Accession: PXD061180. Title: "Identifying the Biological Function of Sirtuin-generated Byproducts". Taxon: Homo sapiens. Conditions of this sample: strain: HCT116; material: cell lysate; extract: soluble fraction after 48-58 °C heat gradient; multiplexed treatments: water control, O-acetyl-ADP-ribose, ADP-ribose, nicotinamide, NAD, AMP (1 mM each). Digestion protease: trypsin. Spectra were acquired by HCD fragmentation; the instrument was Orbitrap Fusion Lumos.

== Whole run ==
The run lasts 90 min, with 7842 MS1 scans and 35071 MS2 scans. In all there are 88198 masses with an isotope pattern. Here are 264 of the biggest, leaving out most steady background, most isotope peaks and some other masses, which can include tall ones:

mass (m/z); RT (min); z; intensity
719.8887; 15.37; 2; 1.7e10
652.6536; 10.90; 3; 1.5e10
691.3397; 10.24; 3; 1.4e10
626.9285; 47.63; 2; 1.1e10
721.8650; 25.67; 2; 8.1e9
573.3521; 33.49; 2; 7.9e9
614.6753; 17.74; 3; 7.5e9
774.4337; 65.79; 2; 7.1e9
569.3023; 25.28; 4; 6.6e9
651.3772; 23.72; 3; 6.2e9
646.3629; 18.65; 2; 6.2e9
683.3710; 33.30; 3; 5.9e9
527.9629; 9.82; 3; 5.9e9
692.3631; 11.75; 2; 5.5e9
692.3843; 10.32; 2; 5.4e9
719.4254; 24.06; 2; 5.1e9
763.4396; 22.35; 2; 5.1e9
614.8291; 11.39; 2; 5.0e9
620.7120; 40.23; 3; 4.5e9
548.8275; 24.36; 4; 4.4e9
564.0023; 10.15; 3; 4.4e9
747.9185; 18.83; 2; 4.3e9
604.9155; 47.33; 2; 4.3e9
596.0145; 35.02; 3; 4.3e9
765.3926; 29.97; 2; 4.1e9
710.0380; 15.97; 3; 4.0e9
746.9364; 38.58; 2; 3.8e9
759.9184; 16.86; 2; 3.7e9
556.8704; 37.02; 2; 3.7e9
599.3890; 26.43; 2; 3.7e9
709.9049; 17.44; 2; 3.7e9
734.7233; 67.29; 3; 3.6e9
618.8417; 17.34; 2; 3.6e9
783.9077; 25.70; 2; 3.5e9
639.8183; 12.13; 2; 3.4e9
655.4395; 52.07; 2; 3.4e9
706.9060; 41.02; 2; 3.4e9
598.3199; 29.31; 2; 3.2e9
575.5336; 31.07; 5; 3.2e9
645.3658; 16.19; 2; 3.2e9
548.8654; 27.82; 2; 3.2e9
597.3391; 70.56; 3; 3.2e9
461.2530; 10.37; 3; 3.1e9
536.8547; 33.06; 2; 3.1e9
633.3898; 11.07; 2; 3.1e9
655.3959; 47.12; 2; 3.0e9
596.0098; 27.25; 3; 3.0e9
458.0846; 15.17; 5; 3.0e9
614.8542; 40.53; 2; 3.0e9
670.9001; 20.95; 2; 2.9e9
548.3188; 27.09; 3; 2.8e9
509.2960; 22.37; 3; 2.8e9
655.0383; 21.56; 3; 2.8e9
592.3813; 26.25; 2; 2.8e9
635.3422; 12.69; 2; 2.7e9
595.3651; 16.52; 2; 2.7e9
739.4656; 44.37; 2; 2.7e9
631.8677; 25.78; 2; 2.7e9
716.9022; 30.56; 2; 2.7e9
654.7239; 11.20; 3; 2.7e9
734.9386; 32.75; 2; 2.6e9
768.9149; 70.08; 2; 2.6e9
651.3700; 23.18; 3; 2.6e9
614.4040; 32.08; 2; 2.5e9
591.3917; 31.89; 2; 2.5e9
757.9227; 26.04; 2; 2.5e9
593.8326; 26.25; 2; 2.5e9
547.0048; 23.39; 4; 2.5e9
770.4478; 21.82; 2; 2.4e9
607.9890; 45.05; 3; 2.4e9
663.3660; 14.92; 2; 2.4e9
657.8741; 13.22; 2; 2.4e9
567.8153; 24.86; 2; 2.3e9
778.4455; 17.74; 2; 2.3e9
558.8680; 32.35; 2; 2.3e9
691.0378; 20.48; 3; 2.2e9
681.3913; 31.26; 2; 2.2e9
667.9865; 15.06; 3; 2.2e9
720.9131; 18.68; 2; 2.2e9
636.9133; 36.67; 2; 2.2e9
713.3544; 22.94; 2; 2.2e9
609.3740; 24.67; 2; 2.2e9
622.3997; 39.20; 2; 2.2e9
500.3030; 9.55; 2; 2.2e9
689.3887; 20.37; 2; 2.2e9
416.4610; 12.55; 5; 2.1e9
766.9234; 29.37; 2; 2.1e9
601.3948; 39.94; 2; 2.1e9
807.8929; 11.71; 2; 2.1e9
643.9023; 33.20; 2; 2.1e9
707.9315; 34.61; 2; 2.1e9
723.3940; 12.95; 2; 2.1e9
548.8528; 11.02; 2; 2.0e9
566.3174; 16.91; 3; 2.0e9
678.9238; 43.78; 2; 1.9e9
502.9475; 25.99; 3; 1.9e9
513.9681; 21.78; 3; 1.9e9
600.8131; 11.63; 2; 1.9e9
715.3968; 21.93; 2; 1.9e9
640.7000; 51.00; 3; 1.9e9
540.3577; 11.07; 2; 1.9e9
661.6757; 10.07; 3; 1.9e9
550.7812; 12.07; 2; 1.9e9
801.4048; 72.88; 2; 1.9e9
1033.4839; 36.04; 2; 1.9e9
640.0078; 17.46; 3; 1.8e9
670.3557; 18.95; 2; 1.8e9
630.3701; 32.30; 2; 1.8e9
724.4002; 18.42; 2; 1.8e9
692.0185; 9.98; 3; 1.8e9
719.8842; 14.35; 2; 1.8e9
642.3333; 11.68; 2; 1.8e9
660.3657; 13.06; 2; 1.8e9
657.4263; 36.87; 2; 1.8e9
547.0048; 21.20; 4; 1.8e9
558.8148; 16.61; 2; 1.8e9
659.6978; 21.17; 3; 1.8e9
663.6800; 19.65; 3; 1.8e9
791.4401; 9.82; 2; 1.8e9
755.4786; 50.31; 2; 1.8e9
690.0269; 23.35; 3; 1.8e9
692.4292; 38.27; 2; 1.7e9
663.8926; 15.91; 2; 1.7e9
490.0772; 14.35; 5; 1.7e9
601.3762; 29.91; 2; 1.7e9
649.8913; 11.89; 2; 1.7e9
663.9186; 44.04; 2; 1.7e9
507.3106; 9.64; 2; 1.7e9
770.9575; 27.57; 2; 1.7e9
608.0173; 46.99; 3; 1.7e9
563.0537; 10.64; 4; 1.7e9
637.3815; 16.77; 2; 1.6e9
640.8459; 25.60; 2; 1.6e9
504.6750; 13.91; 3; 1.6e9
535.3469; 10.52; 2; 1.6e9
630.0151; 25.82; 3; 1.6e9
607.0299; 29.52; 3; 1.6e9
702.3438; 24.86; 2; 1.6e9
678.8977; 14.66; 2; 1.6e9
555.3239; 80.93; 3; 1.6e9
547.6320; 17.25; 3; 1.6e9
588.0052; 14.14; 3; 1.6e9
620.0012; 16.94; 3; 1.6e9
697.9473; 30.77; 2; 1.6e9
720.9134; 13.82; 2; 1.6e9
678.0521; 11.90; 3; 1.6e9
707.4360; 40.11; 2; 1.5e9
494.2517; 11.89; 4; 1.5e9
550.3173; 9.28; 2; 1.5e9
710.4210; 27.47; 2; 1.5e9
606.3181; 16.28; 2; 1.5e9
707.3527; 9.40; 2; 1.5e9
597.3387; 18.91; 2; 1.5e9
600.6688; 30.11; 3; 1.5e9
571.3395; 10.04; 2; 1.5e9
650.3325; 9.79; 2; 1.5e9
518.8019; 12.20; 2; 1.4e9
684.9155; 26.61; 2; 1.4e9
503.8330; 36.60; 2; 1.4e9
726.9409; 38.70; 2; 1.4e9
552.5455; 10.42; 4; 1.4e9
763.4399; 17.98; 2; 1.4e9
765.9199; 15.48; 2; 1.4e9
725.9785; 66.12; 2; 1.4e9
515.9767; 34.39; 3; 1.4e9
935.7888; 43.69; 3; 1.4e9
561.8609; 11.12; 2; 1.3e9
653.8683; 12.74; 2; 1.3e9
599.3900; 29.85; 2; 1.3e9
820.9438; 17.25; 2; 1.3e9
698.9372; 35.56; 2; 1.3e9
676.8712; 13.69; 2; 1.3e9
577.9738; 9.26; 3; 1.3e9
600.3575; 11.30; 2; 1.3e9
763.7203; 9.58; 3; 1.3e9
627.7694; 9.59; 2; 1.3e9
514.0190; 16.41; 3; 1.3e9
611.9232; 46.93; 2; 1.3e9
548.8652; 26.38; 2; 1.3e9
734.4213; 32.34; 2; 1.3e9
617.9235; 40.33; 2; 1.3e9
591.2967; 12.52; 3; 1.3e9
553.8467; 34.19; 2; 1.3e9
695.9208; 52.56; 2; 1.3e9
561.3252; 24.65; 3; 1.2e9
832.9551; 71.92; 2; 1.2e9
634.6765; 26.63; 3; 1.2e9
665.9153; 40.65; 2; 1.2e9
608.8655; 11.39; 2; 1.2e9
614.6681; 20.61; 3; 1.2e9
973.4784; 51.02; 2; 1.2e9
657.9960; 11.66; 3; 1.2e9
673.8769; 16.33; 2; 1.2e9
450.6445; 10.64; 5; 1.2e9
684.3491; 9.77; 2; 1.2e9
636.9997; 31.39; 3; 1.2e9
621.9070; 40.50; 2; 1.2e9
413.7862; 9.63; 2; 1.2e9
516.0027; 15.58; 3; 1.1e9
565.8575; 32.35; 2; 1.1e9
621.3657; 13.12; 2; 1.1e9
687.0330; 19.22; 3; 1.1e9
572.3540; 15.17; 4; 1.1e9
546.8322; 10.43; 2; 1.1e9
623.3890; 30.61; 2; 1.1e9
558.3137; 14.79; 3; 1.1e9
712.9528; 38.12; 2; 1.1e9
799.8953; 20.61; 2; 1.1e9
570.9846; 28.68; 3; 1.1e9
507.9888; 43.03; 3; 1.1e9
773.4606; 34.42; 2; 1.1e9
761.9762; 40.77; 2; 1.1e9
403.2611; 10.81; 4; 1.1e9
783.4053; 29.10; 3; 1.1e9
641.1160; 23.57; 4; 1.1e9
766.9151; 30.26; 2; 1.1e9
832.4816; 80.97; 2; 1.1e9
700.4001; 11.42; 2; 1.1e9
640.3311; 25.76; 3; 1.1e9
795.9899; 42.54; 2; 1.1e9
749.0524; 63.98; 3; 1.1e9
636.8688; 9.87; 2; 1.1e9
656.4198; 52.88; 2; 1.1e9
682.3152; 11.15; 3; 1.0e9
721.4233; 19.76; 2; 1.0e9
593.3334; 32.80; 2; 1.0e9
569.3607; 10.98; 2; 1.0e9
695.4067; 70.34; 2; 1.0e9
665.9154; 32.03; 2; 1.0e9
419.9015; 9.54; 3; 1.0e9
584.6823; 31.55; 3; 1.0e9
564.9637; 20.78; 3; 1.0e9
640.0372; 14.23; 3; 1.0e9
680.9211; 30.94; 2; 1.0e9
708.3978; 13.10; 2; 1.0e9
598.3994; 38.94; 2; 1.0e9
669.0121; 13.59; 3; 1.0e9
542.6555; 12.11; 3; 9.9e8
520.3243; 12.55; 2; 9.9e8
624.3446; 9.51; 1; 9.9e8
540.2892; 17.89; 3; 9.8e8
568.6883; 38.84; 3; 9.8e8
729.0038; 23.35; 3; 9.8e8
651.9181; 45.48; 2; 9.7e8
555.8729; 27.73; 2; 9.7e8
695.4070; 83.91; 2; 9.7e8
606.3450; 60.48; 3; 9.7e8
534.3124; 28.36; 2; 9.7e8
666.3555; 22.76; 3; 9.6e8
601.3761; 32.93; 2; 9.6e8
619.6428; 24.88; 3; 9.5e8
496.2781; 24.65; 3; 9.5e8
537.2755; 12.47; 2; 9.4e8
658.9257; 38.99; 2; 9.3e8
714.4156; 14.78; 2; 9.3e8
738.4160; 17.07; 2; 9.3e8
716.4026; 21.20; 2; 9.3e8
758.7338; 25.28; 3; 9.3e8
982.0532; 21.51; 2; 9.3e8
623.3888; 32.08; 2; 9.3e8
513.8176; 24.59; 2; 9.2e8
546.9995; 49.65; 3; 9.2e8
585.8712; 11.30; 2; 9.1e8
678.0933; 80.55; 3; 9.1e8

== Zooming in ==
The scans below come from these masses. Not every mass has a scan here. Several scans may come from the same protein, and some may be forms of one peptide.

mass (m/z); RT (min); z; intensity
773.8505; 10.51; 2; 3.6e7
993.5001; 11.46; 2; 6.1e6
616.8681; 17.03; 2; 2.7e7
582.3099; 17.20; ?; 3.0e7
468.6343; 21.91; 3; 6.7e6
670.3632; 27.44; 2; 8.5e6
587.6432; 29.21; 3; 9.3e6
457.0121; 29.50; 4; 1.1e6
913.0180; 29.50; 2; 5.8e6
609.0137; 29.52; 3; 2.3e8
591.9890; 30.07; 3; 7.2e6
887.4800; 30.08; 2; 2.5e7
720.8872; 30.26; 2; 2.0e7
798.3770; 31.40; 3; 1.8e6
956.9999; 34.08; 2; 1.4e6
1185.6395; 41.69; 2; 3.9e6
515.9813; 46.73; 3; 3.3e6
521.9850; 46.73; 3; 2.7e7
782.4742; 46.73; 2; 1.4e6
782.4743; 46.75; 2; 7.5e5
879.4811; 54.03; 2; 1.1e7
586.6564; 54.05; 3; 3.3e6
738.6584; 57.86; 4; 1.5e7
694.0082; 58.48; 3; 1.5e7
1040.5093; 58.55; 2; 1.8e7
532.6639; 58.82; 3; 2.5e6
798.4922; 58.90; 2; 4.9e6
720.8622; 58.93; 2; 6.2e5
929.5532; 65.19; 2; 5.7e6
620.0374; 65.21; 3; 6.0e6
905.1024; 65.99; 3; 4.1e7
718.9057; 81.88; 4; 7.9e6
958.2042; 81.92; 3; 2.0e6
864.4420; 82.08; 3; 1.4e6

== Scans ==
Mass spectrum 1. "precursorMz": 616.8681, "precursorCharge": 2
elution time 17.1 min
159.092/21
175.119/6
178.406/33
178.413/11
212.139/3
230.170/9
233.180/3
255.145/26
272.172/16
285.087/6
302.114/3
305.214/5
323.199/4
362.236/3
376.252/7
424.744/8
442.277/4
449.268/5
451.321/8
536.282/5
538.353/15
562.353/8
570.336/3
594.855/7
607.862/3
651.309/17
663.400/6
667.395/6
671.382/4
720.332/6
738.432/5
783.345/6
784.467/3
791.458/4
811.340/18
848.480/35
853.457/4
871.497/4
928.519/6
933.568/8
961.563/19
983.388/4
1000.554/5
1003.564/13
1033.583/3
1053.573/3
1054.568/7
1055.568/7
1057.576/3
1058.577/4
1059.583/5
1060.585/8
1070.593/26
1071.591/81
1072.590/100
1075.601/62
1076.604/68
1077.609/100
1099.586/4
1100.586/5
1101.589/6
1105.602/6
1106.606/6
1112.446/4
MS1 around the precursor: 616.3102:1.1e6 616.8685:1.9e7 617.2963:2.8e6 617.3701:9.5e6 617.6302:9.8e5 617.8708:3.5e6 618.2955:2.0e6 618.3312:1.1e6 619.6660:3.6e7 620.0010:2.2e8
Best hit: [TMTpro]-GSITQGIPR
Estimated probability: 0.99
Other candidates: none
Source protein: Nuclear receptor corepressor 2 (NCOR2, Q9Y618)
Ion assignments: 175.119 y1, 272.172 y2, 442.277 y4, 570.336 y5, 671.382 y6, 784.467 y7, 871.497 y8, 362.236 b1, 449.268 b2, 562.353 b3, 663.400 b4, 791.458 b5, 848.480 b6, 961.563 b7, 255.145 y2-NH3, 933.568 a7, 607.862 parent-H2O 2+, 305.214 whole tag

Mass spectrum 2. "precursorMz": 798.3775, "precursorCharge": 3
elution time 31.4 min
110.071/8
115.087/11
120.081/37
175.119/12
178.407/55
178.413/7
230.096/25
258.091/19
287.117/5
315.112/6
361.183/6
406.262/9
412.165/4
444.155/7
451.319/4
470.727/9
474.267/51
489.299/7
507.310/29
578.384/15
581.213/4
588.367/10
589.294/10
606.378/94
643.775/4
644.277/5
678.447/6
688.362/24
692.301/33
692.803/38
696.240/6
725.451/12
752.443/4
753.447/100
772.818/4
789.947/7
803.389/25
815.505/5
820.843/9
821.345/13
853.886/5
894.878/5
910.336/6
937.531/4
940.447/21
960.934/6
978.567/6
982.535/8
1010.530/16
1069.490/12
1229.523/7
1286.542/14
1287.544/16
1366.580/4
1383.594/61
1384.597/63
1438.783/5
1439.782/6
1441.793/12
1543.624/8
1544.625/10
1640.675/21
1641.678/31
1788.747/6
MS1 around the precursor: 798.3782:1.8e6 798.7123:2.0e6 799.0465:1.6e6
Best hit: [TMTpro]-TTVFPC[Carbamidomethyl]PGC[Carbamidomethyl]EHDVDLGER
Estimated probability: 0.99
Other candidates: none
Source protein: E3 ubiquitin-protein ligase TRIM36 (TRIM36, Q9NQ86)
Ion assignments: 175.119 y1, 361.183 y3, 474.267 y4, 589.294 y5, 688.362 y6, 803.389 y7, 940.447 y8, 470.727 y8 2+, 1069.490 y9, 1229.523 y10, 1286.542 y11, 643.775 y11 2+, 1383.594 y12, 692.301 y12 2+, 1543.624 y13, 1640.675 y14, 820.843 y14 2+, 406.262 b1, 507.310 b2, 606.378 b3, 753.447 b4, 1010.530 b6, 1366.580 y12-NH3, 489.299 b2-H2O, 588.367 b3-H2O, 578.384 a3, 725.451 a4, 982.535 a6, 230.096 internal-PC[Carbamidomethyl]-CO, 258.091 internal-PC[Carbamidomethyl], 315.112 internal-C[Carbamidomethyl]PG, 412.165 internal-PC[Carbamidomethyl]PG, 444.155 internal-PGC[Carbamidomethyl]E, 581.213 internal-PGC[Carbamidomethyl]EH, 696.240 internal-PGC[Carbamidomethyl]EHD, 110.071 immonium H, 120.081 immonium F, 644.277 y11 2+ 13C, 692.803 y12 2+ 13C, 821.345 y14 2+ 13C, 1287.544 y11 13C, 1384.597 y12 13C, 1544.625 y13 13C, 1641.678 y14 13C

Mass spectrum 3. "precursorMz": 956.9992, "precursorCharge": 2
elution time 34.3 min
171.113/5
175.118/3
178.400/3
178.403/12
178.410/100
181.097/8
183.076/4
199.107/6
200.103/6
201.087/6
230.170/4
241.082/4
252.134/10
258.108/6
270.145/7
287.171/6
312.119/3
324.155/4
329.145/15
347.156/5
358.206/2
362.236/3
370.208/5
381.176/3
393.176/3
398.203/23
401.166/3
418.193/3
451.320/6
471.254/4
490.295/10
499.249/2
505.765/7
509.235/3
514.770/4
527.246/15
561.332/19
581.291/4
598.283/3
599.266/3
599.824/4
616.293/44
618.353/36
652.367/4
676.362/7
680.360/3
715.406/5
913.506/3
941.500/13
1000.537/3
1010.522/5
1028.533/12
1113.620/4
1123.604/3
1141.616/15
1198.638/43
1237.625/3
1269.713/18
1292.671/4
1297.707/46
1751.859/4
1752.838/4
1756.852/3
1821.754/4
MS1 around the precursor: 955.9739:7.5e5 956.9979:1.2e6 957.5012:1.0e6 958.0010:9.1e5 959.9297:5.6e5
Best hit: [TMTpro]-GQAGPPESLGVPTAQEA
Estimated probability: 0.99
Other candidates: none
Source protein: Nuclear receptor corepressor 2 (NCOR2, Q9Y618)
Ion assignments: 347.156 y3, 418.193 y4, 616.293 y6, 362.236 b1, 490.295 b2, 561.332 b3, 618.353 b4, 715.406 b5, 941.500 b7, 1028.533 b8, 1141.616 b9, 1198.638 b10, 1297.707 b11, 201.087 y2-H2O, 329.145 y3-H2O, 401.166 y4-NH3, 598.283 y6-H2O, 599.266 y6-NH3, 1010.522 b8-H2O, 1123.604 b9-H2O, 913.506 a7, 1000.537 a8, 1113.620 a9, 1269.713 a11, 171.113 internal-LG, 181.097 internal-PT-H2O, 199.107 internal-PT, 200.103 internal-QA, 252.134 internal-GPP, 258.108 internal-QE, 270.145 internal-PTA, 324.155 internal-PPE, 381.176 internal-GPPE, 398.203 internal-PTAQ, 527.246 internal-PTAQE, 581.291 internal-PPESLG

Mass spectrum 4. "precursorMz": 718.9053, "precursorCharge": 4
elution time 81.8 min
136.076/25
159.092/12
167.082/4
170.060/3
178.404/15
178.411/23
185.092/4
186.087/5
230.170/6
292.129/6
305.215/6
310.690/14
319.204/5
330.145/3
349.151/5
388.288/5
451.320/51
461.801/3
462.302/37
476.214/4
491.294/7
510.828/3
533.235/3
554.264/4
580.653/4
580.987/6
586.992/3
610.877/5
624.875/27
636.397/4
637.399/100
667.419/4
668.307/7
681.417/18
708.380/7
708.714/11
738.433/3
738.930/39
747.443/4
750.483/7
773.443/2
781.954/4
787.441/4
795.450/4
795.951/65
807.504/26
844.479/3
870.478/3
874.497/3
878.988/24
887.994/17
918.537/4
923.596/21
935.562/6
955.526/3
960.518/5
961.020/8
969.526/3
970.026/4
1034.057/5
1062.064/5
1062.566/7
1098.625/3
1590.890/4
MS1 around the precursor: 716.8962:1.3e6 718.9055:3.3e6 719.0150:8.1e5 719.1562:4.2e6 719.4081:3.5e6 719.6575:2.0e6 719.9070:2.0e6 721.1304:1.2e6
Best hit: [TMTpro]-WK[TMTpro]PPMIDNPSYQGIWK[TMTpro]
Estimated probability: 0.99
Other candidates: none
Source protein: Calnexin (CANX, P27824)
Ion assignments: 451.320 y1, 637.399 y2, 319.204 y2 2+, 750.483 y3, 807.504 y4, 935.562 y5, 1098.625 y6, 491.294 b1, 923.596 b2, 462.302 b2 2+, 510.828 b3 2+, 624.875 b5 2+, 681.417 b6 2+, 738.930 b7 2+, 1590.890 b8, 795.951 b8 2+, 844.479 b9 2+, 887.994 b10 2+, 969.526 b11 2+, 1062.064 b13 2+, 310.690 y2-NH3 2+, 918.537 y5-NH3, 787.441 b8-NH3 2+, 878.988 b10-H2O 2+, 960.518 b11-H2O 2+, 961.020 b11-NH3 2+, 167.082 internal-PS-H2O, 185.092 internal-PS, 186.087 internal-QG, 292.129 internal-YQ, 349.151 internal-YQG, 476.214 internal-PSYQ, 533.235 internal-PSYQG, 554.264 internal-PPMID, 668.307 internal-PPMIDN, 136.076 immonium Y, 159.092 immonium W, 305.215 whole tag, 970.026 b11 2+ 13C, 1062.566 b13 2+ 13C

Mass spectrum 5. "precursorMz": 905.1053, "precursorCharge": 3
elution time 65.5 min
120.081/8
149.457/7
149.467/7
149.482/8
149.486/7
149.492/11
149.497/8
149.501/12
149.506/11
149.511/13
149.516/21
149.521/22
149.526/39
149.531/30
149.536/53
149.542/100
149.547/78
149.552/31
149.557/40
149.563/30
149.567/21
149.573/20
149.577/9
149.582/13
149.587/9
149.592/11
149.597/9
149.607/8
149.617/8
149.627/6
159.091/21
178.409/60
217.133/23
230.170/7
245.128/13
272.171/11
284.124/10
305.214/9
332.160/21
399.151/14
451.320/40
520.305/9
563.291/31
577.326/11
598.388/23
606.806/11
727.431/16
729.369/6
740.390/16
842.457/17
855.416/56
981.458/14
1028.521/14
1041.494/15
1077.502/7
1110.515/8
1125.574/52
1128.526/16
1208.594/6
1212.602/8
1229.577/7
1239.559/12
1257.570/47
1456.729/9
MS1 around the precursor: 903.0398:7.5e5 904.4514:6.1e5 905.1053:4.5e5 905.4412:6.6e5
Best hit: [TMTpro]-SQGYDWSEPFSPGEDEFK[TMTpro]
Estimated probability: 0.99
Other candidates: none
Source protein: Dipeptidyl peptidase 9 (DPP9, Q86TI2)
Ion assignments: 451.320 y1, 598.388 y2, 727.431 y3, 842.457 y4, 1028.521 y6, 1125.574 y7, 563.291 y7 2+, 1212.602 y8, 606.806 y8 2+, 1456.729 y10, 520.305 b2, 577.326 b3, 740.390 b4, 855.416 b5, 1041.494 b6, 1128.526 b7, 1257.570 b8, 1110.515 b7-H2O, 1239.559 b8-H2O, 1229.577 a8, 284.124 internal-PGE, 332.160 internal-PFS, 399.151 internal-PGED, 120.081 immonium F, 159.091 immonium W, 305.214 whole tag

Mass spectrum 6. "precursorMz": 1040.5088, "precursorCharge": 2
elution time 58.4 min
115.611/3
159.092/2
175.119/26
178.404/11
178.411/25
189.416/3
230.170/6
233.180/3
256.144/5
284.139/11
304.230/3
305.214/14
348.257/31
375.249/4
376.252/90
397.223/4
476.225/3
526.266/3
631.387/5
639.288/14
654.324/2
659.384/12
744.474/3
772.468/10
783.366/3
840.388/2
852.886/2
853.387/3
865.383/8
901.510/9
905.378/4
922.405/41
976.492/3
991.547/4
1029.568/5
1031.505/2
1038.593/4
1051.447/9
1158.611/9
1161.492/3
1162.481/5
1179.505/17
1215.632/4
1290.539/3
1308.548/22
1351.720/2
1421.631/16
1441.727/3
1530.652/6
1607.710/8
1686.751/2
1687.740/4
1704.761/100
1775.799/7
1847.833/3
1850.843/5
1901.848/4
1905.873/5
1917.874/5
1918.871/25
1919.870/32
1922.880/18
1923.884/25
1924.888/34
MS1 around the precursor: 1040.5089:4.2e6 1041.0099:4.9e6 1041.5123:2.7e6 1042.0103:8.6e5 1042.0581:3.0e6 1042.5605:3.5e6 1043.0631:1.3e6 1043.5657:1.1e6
Best hit: [TMTpro]-APWIEQEGPEYWDR
Estimated probability: 0.99
Other candidates: none
Source protein: HLA class I histocompatibility antigen, B alpha chain (HLA-B, P01889)
Ion assignments: 175.119 y1, 476.225 y3, 639.288 y4, 865.383 y6, 922.405 y7, 1051.447 y8, 1179.505 y9, 1308.548 y10, 1421.631 y11, 1607.710 y12, 1704.761 y13, 852.886 y13 2+, 376.252 b1, 659.384 b3, 772.468 b4, 901.510 b5, 1029.568 b6, 1158.611 b7, 1215.632 b8, 1441.727 b10, 905.378 y7-NH3, 1161.492 y9-H2O, 1162.481 y9-NH3, 1290.539 y10-H2O, 1686.751 y13-H2O, 1687.740 y13-NH3, 348.257 a1, 631.387 a3, 744.474 a4, 1031.505 parent-H2O 2+, 256.144 internal-PW-CO, 284.139 internal-PW, 397.223 internal-PWI, 526.266 internal-PWIE, 654.324 internal-PWIEQ, 783.366 internal-PWIEQE, 159.092 immonium W, 305.214 whole tag, 853.387 y13 2+ 13C

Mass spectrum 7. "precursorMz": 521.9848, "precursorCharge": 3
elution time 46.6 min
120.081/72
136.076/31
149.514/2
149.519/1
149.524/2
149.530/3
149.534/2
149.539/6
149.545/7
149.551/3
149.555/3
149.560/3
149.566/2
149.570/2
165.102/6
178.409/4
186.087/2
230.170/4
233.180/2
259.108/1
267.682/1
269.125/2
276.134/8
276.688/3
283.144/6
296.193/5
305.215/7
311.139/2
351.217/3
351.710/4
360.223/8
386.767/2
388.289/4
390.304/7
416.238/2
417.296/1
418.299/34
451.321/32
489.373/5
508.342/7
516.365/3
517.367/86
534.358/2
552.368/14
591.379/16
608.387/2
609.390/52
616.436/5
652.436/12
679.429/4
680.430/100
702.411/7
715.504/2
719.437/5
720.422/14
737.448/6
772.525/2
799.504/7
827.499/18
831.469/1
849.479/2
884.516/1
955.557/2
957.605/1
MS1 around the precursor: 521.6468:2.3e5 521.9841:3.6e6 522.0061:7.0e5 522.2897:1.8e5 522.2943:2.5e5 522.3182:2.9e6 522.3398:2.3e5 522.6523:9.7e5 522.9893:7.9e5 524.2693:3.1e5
Best hit: [TMTpro]-LVYFQGTK[TMTpro]
Estimated probability: 0.99
Other candidates: none
Source protein: Dipeptidyl peptidase 9 (DPP9, Q86TI2)
Ion assignments: 451.321 y1, 552.368 y2, 276.688 y2 2+, 609.390 y3, 737.448 y4, 884.516 y5, 418.299 b1, 517.367 b2, 680.430 b3, 827.499 b4, 955.557 b5, 534.358 y2-H2O, 267.682 y2-H2O 2+, 591.379 y3-H2O, 296.193 y3-H2O 2+, 719.437 y4-H2O, 720.422 y4-NH3, 360.223 y4-H2O 2+, 390.304 a1, 489.373 a2, 652.436 a3, 799.504 a4, 186.087 internal-QG, 276.134 internal-FQ, 283.144 internal-YF-CO, 311.139 internal-YF, 120.081 immonium F, 136.076 immonium Y, 305.215 whole tag

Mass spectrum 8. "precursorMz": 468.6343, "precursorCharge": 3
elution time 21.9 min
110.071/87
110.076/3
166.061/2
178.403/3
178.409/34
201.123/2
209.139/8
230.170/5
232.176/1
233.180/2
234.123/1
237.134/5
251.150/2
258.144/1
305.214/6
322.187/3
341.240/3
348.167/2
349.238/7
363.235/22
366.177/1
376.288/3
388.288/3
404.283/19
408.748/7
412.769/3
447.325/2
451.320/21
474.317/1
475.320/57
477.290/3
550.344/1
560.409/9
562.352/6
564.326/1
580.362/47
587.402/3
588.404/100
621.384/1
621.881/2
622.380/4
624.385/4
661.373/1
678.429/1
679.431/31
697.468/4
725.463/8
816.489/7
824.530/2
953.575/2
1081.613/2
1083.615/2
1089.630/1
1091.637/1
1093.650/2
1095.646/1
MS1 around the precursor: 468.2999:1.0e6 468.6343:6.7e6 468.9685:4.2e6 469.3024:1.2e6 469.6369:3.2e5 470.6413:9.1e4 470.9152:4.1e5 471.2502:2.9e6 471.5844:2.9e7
Best hit: [TMTpro]-VALHVEK[TMTpro]
Estimated probability: 0.99
Other candidates: none
Source protein: Dipeptidyl peptidase 9 (DPP9, Q86TI2)
Ion assignments: 451.320 y1, 580.362 y2, 679.431 y3, 816.489 y4, 408.748 y4 2+, 404.283 b1, 475.320 b2, 588.404 b3, 725.463 b4, 363.235 b4 2+, 824.530 b5, 412.769 b5 2+, 953.575 b6, 477.290 b6 2+, 562.352 y2-H2O, 376.288 a1, 447.325 a2, 560.409 a3, 697.468 a4, 209.139 internal-HV-CO, 237.134 internal-HV, 251.150 internal-LH, 322.187 internal-ALH, 348.167 internal-HVE-H2O, 366.177 internal-HVE, 110.071 immonium H, 305.214 whole tag

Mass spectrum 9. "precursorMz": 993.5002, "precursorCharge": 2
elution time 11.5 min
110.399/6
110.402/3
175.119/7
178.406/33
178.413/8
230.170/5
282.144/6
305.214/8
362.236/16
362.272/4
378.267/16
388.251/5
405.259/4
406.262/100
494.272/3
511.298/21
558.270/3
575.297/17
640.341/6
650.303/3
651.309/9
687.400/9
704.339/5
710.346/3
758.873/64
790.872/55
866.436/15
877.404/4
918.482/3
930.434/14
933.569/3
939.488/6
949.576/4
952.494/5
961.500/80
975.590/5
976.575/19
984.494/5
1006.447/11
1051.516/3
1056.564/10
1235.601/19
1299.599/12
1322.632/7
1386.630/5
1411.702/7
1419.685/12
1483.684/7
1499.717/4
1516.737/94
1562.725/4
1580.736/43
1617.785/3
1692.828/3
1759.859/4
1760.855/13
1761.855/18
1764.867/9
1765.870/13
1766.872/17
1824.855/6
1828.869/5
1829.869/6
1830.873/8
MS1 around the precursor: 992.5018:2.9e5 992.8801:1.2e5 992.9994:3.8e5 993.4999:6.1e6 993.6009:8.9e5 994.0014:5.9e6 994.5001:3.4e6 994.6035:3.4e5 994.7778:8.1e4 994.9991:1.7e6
Best hit: [TMTpro]-TPPSPSGQPEEPGM[Oxidation]VR
Estimated probability: 0.99
Other candidates: none
Source protein: SH3KBP1-binding protein 1 (SHKBP1, Q8TBC3)
Ion assignments: 175.119 y1, 575.297 y5, 704.339 y6, 930.434 y8, 1299.599 y12, 650.303 y12 2+, 1386.630 y13, 1483.684 y14, 1580.736 y15, 790.872 y15 2+, 406.262 b1, 687.400 b4, 1056.564 b8, 1411.702 b11, 511.298 y5-CH4SO, 640.341 y6-CH4SO, 866.436 y8-CH4SO, 1051.516 y10-CH4SO, 1235.601 y12-CH4SO, 1322.632 y13-CH4SO, 1419.685 y14-CH4SO, 1516.737 y15-CH4SO, 1562.725 y15-H2O, 758.873 y15-CH4SO 2+, 378.267 a1, 961.500 parent-CH4SO 2+, 984.494 parent-H2O 2+, 282.144 internal-PPS, 305.214 whole tag

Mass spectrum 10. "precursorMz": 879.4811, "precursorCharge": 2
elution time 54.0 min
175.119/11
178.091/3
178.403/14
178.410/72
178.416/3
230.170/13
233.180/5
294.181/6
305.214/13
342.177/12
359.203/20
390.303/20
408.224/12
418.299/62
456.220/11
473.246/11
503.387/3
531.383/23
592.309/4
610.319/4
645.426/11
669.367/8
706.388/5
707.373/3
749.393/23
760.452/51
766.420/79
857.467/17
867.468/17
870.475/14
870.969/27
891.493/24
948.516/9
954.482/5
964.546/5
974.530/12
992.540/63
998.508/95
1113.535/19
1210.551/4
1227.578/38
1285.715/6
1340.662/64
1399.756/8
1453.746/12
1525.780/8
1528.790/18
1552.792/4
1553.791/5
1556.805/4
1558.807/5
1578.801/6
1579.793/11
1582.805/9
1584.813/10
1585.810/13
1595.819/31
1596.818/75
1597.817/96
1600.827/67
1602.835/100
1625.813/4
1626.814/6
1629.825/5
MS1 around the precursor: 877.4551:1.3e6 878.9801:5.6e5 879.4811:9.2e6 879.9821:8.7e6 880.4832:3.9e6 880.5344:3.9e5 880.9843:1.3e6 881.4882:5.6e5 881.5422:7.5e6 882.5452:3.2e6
Best hit: [TMTpro]-LLNDMTPPVNPSR
Estimated probability: 0.99
Other candidates: none
Source protein: Calnexin (CANX, P27824)
Ion assignments: 175.119 y1, 359.203 y3, 473.246 y4, 669.367 y6, 766.420 y7, 867.468 y8, 998.508 y9, 1113.535 y10, 1227.578 y11, 1340.662 y12, 418.299 b1, 531.383 b2, 645.426 b3, 760.452 b4, 891.493 b5, 992.540 b6, 1285.715 b9, 1399.756 b10, 342.177 y3-NH3, 456.220 y4-NH3, 749.393 y7-NH3, 1210.551 y11-NH3, 974.530 b6-H2O, 390.303 a1, 503.387 a2, 964.546 a6, 870.475 parent-H2O 2+, 870.969 parent-NH3 2+, 294.181 internal-PPV, 408.224 internal-PPVN, 592.309 internal-PPVNPS, 305.214 whole tag

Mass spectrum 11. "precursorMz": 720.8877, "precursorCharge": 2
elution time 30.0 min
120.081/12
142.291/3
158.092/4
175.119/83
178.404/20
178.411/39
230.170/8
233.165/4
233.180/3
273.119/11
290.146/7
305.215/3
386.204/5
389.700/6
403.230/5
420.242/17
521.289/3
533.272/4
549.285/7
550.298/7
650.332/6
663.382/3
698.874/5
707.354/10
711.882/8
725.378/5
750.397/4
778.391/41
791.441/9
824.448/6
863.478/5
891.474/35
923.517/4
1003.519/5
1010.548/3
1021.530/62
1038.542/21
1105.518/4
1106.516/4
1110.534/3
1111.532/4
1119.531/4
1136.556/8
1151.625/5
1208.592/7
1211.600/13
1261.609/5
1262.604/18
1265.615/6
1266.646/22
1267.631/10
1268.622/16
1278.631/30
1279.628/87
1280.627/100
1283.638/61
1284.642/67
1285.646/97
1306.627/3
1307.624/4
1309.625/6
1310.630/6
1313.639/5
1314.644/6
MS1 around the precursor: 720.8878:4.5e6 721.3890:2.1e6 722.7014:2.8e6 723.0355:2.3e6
Best hit: [TMTpro]-DETGAIFIDR
Estimated probability: 0.99
Other candidates: none
Source protein: SH3KBP1-binding protein 1 (SHKBP1, Q8TBC3) (or a close relative)
Ion assignments: 175.119 y1, 290.146 y2, 403.230 y3, 550.298 y4, 663.382 y5, 791.441 y7, 1021.530 y9, 420.242 b1, 549.285 b2, 650.332 b3, 707.354 b4, 778.391 b5, 891.474 b6, 1038.542 b7, 1151.625 b8, 1266.646 b9, 158.092 y1-NH3, 273.119 y2-NH3, 386.204 y3-NH3, 533.272 y4-NH3, 1003.519 y9-H2O, 521.289 a2, 750.397 a5, 863.478 a6, 1010.548 a7, 711.882 parent-H2O 2+, 120.081 immonium F, 305.215 whole tag

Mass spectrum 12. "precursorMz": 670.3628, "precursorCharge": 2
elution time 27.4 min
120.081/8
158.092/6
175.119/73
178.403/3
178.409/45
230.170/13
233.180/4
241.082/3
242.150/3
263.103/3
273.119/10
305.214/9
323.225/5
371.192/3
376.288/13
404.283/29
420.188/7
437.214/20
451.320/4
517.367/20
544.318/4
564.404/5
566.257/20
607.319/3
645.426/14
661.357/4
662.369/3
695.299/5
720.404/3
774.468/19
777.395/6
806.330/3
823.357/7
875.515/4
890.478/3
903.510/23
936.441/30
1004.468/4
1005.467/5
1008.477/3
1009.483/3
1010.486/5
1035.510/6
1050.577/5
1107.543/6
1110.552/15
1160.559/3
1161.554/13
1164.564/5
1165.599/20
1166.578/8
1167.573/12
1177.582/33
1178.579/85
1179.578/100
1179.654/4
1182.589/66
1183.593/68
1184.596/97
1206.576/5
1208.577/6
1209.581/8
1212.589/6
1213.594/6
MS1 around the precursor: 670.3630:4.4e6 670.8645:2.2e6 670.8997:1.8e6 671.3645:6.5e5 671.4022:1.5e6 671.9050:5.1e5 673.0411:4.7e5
Best hit: [TMTpro]-VIQEEFDR
Estimated probability: 0.98
Other candidates: none
Source protein: Dipeptidyl peptidase 9 (DPP9, Q86TI2) (or a close relative)
Ion assignments: 175.119 y1, 437.214 y3, 566.257 y4, 695.299 y5, 823.357 y6, 936.441 y7, 404.283 b1, 517.367 b2, 645.426 b3, 774.468 b4, 903.510 b5, 1050.577 b6, 1165.599 b7, 158.092 y1-NH3, 273.119 y2-NH3, 420.188 y3-NH3, 806.330 y6-NH3, 376.288 a1, 875.515 a5, 661.357 parent-H2O 2+, 371.192 internal-IQE, 120.081 immonium F, 305.214 whole tag

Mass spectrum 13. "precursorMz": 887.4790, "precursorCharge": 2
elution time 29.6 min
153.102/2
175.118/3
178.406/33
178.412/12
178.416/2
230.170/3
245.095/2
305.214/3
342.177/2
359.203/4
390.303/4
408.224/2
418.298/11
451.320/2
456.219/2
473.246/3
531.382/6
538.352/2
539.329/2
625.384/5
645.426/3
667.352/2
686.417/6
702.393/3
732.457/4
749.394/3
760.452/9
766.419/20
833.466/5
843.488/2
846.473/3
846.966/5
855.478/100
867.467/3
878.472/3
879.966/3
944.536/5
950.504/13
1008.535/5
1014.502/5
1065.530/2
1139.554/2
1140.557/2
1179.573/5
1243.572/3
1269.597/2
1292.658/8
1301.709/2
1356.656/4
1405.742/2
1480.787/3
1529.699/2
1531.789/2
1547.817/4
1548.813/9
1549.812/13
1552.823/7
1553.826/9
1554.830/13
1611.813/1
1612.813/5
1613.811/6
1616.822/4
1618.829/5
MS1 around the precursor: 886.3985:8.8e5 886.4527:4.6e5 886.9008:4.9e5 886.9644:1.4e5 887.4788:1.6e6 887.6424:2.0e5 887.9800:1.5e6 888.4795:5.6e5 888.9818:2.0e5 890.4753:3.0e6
Relative to scan 10, the neutral mass is about 16.00 Da heavier. The peaks in common include scan 10's b2, b3, b4, y1, y3, y4, y7 and y8. Shifted by that mass: scan 10's b6 to 1008.535, b9 to 1301.709, y9 to 1014.502, y11 to 1243.572, y12 to 1356.656.
Best hit: [TMTpro]-LLNDM[Oxidation]TPPVNPSR
Estimated probability: 0.99
Other candidates: none
Source protein: Calnexin (CANX, P27824)
Ion assignments: 175.118 y1, 359.203 y3, 473.246 y4, 766.419 y7, 867.467 y8, 1014.502 y9, 1243.572 y11, 1356.656 y12, 418.298 b1, 531.382 b2, 645.426 b3, 760.452 b4, 1008.535 b6, 1301.709 b9, 342.177 y3-NH3, 456.219 y4-NH3, 749.394 y7-NH3, 950.504 y9-CH4SO, 1065.530 y10-CH4SO, 1179.573 y11-CH4SO, 1292.658 y12-CH4SO, 843.488 b5-CH4SO, 944.536 b6-CH4SO, 390.303 a1, 732.457 a4, 855.478 parent-CH4SO 2+, 878.472 parent-H2O 2+, 408.224 internal-PPVN, 305.214 whole tag

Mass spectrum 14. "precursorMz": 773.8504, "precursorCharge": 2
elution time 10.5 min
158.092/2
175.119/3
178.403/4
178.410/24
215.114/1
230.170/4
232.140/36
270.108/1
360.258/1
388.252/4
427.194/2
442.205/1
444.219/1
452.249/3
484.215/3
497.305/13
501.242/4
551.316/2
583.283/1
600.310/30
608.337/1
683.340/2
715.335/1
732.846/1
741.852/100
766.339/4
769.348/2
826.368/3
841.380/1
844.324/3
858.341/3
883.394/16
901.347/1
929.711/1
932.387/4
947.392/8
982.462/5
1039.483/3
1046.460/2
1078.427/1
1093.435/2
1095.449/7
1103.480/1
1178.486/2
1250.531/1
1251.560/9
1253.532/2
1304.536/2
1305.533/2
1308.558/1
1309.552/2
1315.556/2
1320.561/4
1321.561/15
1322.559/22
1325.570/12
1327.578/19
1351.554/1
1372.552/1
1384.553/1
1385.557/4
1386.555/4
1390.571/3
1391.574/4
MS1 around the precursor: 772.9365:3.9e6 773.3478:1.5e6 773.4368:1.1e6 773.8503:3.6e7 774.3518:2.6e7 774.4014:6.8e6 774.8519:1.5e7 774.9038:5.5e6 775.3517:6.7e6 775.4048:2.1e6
Best hit: [TMTpro]-M[Oxidation]YGC[Carbamidomethyl]DVGPDGR
Estimated probability: 0.99
Other candidates: none
Source protein: HLA class I histocompatibility antigen, B alpha chain (HLA-B, P01889)
Ion assignments: 175.119 y1, 232.140 y2, 444.219 y4, 501.242 y5, 600.310 y6, 715.335 y7, 932.387 y9, 1095.449 y10, 452.249 b1, 947.392 b5, 1046.460 b6, 1103.480 b7, 1315.556 b9, 158.092 y1-NH3, 215.114 y2-NH3, 427.194 y4-NH3, 484.215 y5-NH3, 583.283 y6-NH3, 858.341 y8-NH3, 1078.427 y10-NH3, 551.316 b2-CH4SO, 608.337 b3-CH4SO, 883.394 b5-CH4SO, 982.462 b6-CH4SO, 1039.483 b7-CH4SO, 1251.560 b9-CH4SO, 741.852 parent-CH4SO 2+, 270.108 internal-GPD

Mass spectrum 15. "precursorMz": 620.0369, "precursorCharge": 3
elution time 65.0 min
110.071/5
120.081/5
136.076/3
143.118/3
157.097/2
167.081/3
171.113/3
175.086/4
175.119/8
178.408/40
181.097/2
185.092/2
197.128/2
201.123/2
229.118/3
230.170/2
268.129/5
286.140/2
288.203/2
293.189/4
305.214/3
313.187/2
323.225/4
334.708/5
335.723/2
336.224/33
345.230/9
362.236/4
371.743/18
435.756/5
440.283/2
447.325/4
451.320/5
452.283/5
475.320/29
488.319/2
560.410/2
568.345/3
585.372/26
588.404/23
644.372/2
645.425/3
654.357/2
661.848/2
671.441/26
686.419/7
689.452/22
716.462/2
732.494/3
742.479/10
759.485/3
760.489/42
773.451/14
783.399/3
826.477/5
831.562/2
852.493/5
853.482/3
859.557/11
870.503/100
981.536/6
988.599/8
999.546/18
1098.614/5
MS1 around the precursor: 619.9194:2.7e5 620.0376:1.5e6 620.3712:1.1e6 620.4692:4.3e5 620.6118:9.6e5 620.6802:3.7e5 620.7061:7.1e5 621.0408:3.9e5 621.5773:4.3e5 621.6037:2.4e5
Best hit: [TMTpro]-GIITAVEPSTPTVLR
Estimated probability: 0.99
Other candidates: none
Source protein: Nuclear receptor corepressor 2 (NCOR2, Q9Y618)
Ion assignments: 175.119 y1, 288.203 y2, 488.319 y4, 585.372 y5, 293.189 y5 2+, 686.419 y6, 773.451 y7, 870.503 y8, 435.756 y8 2+, 999.546 y9, 1098.614 y10, 362.236 b1, 475.320 b2, 588.404 b3, 689.452 b4, 760.489 b5, 859.557 b6, 988.599 b7, 568.345 y5-NH3, 334.708 y6-H2O 2+, 852.493 y8-H2O, 853.482 y8-NH3, 981.536 y9-H2O, 671.441 b4-H2O, 742.479 b5-H2O, 447.325 a2, 560.410 a3, 732.494 a5, 831.562 a6, 143.118 internal-AV-CO, 157.097 internal-PS-CO, 167.081 internal-PS-H2O, 171.113 internal-AV, 185.092 internal-PS, 201.123 internal-TV, 229.118 internal-VE, 268.129 internal-PST-H2O, 286.140 internal-PST, 305.214 whole tag

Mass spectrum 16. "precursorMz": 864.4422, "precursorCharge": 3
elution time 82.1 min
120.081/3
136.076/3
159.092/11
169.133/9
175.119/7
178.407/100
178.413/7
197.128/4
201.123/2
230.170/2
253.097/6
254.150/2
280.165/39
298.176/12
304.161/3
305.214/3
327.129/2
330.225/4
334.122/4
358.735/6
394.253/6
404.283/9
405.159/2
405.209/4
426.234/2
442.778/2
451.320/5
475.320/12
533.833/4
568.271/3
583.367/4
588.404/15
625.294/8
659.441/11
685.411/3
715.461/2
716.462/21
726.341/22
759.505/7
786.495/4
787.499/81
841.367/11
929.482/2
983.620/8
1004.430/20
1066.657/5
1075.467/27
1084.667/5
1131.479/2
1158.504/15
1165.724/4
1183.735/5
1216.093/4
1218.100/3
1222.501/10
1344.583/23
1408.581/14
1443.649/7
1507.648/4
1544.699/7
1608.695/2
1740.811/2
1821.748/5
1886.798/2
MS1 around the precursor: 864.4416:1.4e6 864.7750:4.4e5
Best hit: [TMTpro]-VAIAGAPVTVWM[Oxidation]AYDTGYTER
Estimated probability: 0.99
Other candidates: none
Source protein: Dipeptidyl peptidase 9 (DPP9, Q86TI2)
Ion assignments: 175.119 y1, 304.161 y2, 405.209 y3, 568.271 y4, 625.294 y5, 726.341 y6, 841.367 y7, 1004.430 y8, 1075.467 y9, 1222.501 y10, 1408.581 y11, 1507.648 y12, 1608.695 y13, 404.283 b1, 475.320 b2, 588.404 b3, 659.441 b4, 716.462 b5, 787.499 b6, 983.620 b8, 1084.667 b9, 1183.735 b10, 1158.504 y10-CH4SO, 1344.583 y11-CH4SO, 1443.649 y12-CH4SO, 1544.699 y13-CH4SO, 1740.811 y15-CH4SO, 1066.657 b9-H2O, 1165.724 b10-H2O, 759.505 a6, 169.133 internal-PV-CO, 197.128 internal-PV, 201.123 internal-VT, 280.165 internal-PVT-H2O, 298.176 internal-PVT, 334.122 internal-WM[Oxidation], 405.159 internal-WM[Oxidation]A, 136.076 immonium Y, 159.092 immonium W, 305.214 whole tag

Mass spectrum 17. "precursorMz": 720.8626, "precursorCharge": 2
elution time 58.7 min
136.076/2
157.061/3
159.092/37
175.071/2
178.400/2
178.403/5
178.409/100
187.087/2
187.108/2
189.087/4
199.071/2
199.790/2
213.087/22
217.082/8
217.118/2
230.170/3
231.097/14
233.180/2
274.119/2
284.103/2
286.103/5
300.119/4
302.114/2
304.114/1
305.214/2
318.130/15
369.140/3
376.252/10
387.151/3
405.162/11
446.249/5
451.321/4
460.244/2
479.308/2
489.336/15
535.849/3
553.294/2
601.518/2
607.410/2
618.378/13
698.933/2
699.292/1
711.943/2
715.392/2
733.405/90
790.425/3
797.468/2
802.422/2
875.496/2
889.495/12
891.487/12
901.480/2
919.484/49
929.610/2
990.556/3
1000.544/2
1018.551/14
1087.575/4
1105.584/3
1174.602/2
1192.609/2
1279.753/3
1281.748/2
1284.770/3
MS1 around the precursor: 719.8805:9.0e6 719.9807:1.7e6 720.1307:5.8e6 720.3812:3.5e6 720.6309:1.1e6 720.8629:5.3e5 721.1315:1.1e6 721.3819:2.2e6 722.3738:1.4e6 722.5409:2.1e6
Best hit: [TMTpro]-ALEDWVSSET
Estimated probability: 0.99
Other candidates: none
Source protein: DDB1- and CUL4-associated factor 8 (DCAF8, Q5TAQ9)
Ion assignments: 376.252 b1, 489.336 b2, 618.378 b3, 733.405 b4, 919.484 b5, 1018.551 b6, 1105.584 b7, 1192.609 b8, 231.097 y2-H2O, 318.130 y3-H2O, 405.162 y4-H2O, 715.392 b4-H2O, 901.480 b5-H2O, 1000.544 b6-H2O, 1087.575 b7-H2O, 1174.602 b8-H2O, 891.487 a5, 990.556 a6, 157.061 internal-SS-H2O, 175.071 internal-SS, 187.108 internal-VS, 189.087 internal-SE-CO, 199.071 internal-SE-H2O, 217.082 internal-SE, 274.119 internal-DW-CO, 286.103 internal-SSE-H2O, 302.114 internal-DW, 304.114 internal-SSE, 159.092 immonium W, 305.214 whole tag

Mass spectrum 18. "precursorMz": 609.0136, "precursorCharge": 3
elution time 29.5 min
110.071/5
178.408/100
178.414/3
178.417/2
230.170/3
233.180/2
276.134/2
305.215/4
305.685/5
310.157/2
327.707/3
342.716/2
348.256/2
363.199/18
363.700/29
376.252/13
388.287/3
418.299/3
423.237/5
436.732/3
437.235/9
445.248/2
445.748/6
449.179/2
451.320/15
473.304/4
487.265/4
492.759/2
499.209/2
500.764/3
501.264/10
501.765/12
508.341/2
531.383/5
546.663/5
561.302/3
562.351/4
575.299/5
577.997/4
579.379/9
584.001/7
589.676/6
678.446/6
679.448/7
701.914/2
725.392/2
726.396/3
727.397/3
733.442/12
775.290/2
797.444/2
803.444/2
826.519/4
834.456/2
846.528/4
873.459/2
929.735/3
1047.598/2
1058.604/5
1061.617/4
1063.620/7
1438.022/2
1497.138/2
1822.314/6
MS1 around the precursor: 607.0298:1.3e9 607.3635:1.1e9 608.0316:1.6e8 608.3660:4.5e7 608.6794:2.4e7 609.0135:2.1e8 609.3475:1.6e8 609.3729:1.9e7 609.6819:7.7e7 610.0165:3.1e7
Best hit: [TMTpro]-APHDFQFVQK[TMTpro]
Estimated probability: 0.99
Other candidates: none
Source protein: Dipeptidyl peptidase 9 (DPP9, Q86TI2)
Ion assignments: 451.320 y1, 579.379 y2, 678.446 y3, 376.252 b1, 473.304 b2, 305.685 b3 2+, 725.392 b4, 363.199 b4 2+, 436.732 b5 2+, 500.764 b6 2+, 562.351 y2-NH3, 348.256 a1, 110.071 immonium H, 305.215 whole tag

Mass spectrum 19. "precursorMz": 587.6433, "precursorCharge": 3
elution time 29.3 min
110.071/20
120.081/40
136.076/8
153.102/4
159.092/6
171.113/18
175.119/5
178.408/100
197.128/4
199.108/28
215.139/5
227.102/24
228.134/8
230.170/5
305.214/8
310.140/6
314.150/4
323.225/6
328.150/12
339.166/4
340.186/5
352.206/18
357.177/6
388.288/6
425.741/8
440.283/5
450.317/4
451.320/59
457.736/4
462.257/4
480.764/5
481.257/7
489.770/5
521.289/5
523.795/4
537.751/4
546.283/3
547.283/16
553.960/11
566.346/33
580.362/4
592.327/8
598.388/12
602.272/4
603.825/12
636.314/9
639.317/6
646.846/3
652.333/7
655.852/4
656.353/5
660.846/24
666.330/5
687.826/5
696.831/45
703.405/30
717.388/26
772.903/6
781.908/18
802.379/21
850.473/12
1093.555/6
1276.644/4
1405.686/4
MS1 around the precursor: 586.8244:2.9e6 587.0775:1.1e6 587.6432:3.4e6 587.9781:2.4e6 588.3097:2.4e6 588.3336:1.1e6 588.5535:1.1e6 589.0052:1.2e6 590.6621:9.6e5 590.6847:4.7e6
Best hit: TPELNLDQFHDK[TMTpro]
Estimated probability: 0.99
Other candidates: none
Source protein: Calnexin (CANX, P27824)
Ion assignments: 451.320 y1, 566.346 y2, 703.405 y3, 352.206 y3 2+, 850.473 y4, 425.741 y4 2+, 489.770 y5 2+, 1093.555 y6, 547.283 y6 2+, 603.825 y7 2+, 660.846 y8 2+, 717.388 y9 2+, 781.908 y10 2+, 553.960 y11 3+, 199.108 b2, 328.150 b3, 480.764 y5-H2O 2+, 481.257 y5-NH3 2+, 652.333 y8-NH3 2+, 772.903 y10-H2O 2+, 310.140 b3-H2O, 171.113 a2, 227.102 internal-PE, 228.134 internal-LN, 339.166 internal-ELN-H2O, 340.186 internal-PEL, 357.177 internal-ELN, 110.071 immonium H, 120.081 immonium F, 305.214 whole tag

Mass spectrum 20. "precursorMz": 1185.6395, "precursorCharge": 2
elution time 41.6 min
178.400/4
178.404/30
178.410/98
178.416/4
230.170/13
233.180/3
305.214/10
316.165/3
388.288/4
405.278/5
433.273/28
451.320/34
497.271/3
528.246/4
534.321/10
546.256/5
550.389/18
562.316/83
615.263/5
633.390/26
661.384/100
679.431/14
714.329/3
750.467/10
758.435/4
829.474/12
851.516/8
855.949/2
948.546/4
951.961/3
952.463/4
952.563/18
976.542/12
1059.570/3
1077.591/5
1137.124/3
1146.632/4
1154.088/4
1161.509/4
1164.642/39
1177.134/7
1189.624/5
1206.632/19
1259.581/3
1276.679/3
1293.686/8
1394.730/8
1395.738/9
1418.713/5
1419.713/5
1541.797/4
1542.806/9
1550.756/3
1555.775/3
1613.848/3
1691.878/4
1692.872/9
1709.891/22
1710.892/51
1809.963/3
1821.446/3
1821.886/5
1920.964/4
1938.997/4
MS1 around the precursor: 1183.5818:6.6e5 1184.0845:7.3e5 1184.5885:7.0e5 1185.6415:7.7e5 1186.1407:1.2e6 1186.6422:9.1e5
Best hit: [TMTpro]-QEVPAFTEPDTTAEVK[TMTpro]
Estimated probability: 0.99
Other candidates: none
Source protein: Activating signal cointegrator 1 (TRIP4, Q15650)
Ion assignments: 451.320 y1, 550.389 y2, 679.431 y3, 750.467 y4, 851.516 y5, 952.563 y6, 1164.642 y8, 1293.686 y9, 1394.730 y10, 1541.797 y11, 1709.891 y13, 433.273 b1, 562.316 b2, 661.384 b3, 758.435 b4, 829.474 b5, 976.542 b6, 1077.591 b7, 1206.632 b8, 1418.713 b10, 1146.632 y8-H2O, 1692.872 y13-NH3, 1920.964 y15-NH3, 1059.570 b7-H2O, 405.278 a1, 534.321 a2, 633.390 a3, 948.546 a6, 1177.134 parent-NH3 2+, 316.165 internal-PAF, 546.256 internal-PAFTE, 615.263 internal-PDTTAE, 305.214 whole tag, 1395.738 y10 13C, 1419.713 b10 13C

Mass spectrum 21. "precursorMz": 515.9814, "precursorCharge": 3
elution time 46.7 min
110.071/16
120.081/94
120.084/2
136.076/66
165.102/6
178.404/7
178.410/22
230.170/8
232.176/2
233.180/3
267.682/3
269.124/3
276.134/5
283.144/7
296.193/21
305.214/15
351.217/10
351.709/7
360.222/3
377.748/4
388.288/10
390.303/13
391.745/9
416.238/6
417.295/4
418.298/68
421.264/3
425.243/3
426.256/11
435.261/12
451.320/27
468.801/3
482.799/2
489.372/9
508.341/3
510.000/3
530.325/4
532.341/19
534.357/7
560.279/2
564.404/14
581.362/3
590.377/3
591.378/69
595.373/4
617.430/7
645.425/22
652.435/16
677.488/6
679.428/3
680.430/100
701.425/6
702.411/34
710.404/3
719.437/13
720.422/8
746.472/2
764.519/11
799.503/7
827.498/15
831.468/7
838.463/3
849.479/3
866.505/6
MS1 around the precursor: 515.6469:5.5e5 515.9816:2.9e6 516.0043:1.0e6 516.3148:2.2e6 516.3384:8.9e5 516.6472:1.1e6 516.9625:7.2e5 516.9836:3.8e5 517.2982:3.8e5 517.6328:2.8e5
Compared with scan 7, the neutral mass is about 18.01 Da lighter. Recurring here: scan 7's b1, b3, b4 and y1. Shifted by that mass, divided by the ion's charge: that scan's y2 to 534.357, y2 2+ to 267.682, y3 to 591.378, y4 to 719.437, y5 to 866.505.
Best hit: [TMTpro]-LVYFQGT[Dehydrated]K[TMTpro]
Estimated probability: 0.90
Other candidates: none
Source protein: Dipeptidyl peptidase 9 (DPP9, Q86TI2)
Ion assignments: 451.320 y1, 534.357 y2, 267.682 y2 2+, 591.378 y3, 296.193 y3 2+, 719.437 y4, 360.222 y4 2+, 866.505 y5, 418.298 b1, 680.430 b3, 827.498 b4, 701.425 y4-H2O, 702.411 y4-NH3, 351.217 y4-H2O 2+, 351.709 y4-NH3 2+, 849.479 y5-NH3, 425.243 y5-NH3 2+, 390.303 a1, 489.372 a2, 652.435 a3, 799.503 a4, 269.124 internal-QGT[Dehydrated], 276.134 internal-FQ, 120.081 immonium F, 136.076 immonium Y, 305.214 whole tag

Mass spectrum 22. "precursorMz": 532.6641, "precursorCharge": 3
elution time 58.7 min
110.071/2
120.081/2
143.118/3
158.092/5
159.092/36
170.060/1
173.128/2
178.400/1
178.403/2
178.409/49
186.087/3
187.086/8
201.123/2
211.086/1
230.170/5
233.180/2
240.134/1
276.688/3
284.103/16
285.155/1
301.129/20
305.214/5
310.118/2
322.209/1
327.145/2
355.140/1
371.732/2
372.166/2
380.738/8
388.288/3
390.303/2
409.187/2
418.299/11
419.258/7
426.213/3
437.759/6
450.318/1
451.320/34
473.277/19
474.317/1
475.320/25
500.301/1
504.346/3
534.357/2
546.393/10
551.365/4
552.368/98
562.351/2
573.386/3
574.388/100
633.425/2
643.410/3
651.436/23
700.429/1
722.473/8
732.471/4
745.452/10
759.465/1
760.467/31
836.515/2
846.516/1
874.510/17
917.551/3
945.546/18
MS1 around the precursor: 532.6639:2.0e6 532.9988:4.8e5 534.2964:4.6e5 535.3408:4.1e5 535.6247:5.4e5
Best hit: [TMTpro]-IGVWNAVTK[TMTpro]
Estimated probability: 0.99
Other candidates: none
Source protein: SH3KBP1-binding protein 1 (SHKBP1, Q8TBC3)
Ion assignments: 451.320 y1, 552.368 y2, 276.688 y2 2+, 651.436 y3, 722.473 y4, 836.515 y5, 418.299 b1, 475.320 b2, 574.388 b3, 760.467 b4, 874.510 b5, 945.546 b6, 534.357 y2-H2O, 633.425 y3-H2O, 390.303 a1, 546.393 a3, 732.471 a4, 846.516 a5, 917.551 a6, 158.092 internal-NA-CO, 173.128 internal-VT-CO, 186.087 internal-NA, 201.123 internal-VT, 285.155 internal-NAV, 301.129 internal-WN, 372.166 internal-WNA, 159.092 immonium W, 305.214 whole tag

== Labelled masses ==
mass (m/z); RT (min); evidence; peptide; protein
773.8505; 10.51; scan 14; [TMTpro]-M[Oxidation]YGC[Carbamidomethyl]DVGPDGR; HLA-B
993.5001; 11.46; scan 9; [TMTpro]-TPPSPSGQPEEPGM[Oxidation]VR; SHKBP1
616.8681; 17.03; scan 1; [TMTpro]-GSITQGIPR; NCOR2
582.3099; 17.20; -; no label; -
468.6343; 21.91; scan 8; [TMTpro]-VALHVEK[TMTpro]; DPP9
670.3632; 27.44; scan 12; [TMTpro]-VIQEEFDR; DPP9 (or a close relative)
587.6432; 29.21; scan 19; TPELNLDQFHDK[TMTpro]; CANX
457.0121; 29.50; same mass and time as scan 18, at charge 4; [TMTpro]-APHDFQFVQK[TMTpro]; DPP9
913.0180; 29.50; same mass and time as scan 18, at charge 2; [TMTpro]-APHDFQFVQK[TMTpro]; DPP9
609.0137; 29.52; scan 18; [TMTpro]-APHDFQFVQK[TMTpro]; DPP9
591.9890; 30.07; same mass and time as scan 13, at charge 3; [TMTpro]-LLNDM[Oxidation]TPPVNPSR; CANX
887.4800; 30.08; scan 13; [TMTpro]-LLNDM[Oxidation]TPPVNPSR; CANX
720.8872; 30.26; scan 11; [TMTpro]-DETGAIFIDR; SHKBP1 (or a close relative)
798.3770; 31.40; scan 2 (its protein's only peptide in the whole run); [TMTpro]-TTVFPC[Carbamidomethyl]PGC[Carbamidomethyl]EHDVDLGER; TRIM36 (rests on one peptide)
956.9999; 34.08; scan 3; [TMTpro]-GQAGPPESLGVPTAQEA; NCOR2
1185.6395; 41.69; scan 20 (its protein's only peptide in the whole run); [TMTpro]-QEVPAFTEPDTTAEVK[TMTpro]; TRIP4 (rests on one peptide)
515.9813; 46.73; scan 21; [TMTpro]-LVYFQGT[Dehydrated]K[TMTpro]; DPP9
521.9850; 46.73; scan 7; [TMTpro]-LVYFQGTK[TMTpro]; DPP9
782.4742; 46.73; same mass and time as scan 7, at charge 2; [TMTpro]-LVYFQGTK[TMTpro]; DPP9
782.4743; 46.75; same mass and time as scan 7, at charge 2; [TMTpro]-LVYFQGTK[TMTpro]; DPP9
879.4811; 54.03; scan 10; [TMTpro]-LLNDMTPPVNPSR; CANX
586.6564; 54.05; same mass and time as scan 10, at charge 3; [TMTpro]-LLNDMTPPVNPSR; CANX
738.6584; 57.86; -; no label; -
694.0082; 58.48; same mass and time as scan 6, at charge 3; [TMTpro]-APWIEQEGPEYWDR; HLA-B
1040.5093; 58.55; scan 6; [TMTpro]-APWIEQEGPEYWDR; HLA-B
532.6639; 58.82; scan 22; [TMTpro]-IGVWNAVTK[TMTpro]; SHKBP1
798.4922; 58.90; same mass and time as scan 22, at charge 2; [TMTpro]-IGVWNAVTK[TMTpro]; SHKBP1
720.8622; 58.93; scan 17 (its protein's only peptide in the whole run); [TMTpro]-ALEDWVSSET; DCAF8 (rests on one peptide)
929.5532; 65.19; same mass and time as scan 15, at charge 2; [TMTpro]-GIITAVEPSTPTVLR; NCOR2
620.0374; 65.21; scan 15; [TMTpro]-GIITAVEPSTPTVLR; NCOR2
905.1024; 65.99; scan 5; [TMTpro]-SQGYDWSEPFSPGEDEFK[TMTpro]; DPP9
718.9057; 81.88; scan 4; [TMTpro]-WK[TMTpro]PPMIDNPSYQGIWK[TMTpro]; CANX
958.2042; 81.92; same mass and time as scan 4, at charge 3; [TMTpro]-WK[TMTpro]PPMIDNPSYQGIWK[TMTpro]; CANX
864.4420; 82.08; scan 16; [TMTpro]-VAIAGAPVTVWM[Oxidation]AYDTGYTER; DPP9

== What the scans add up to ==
- Scans 1, 3 and 15: 3 peptides of Nuclear receptor corepressor 2 (NCOR2, Q9Y618). These scans cover residues 1176-1192, 1353-1361 and 1882-1896 of its 2514 residues.
- Scans 4, 10, 13 and 19: 3 peptides of Calnexin (CANX, P27824). These scans cover residues 171-182, 262-274 and 383-398 of its 592 residues.
- Scans 5, 7, 8, 12, 16, 18 and 21: 6 peptides of Dipeptidyl peptidase 9 (DPP9, Q86TI2). These scans cover residues 52-61, 245-252, 463-480, 512-519, 749-769 and 786-792 of its 863 residues. 1 of the peptides could also come from a close relative.
- Scans 6 and 14: 2 peptides of HLA class I histocompatibility antigen, B alpha chain (HLA-B, P01889). These scans cover residues 73-86 and 122-132 of its 362 residues.
- Scans 9, 11 and 22: 3 peptides of SH3KBP1-binding protein 1 (SHKBP1, Q8TBC3). These scans cover residues 58-67, 182-197 and 309-317 of its 707 residues. 1 of the peptides could also come from a close relative.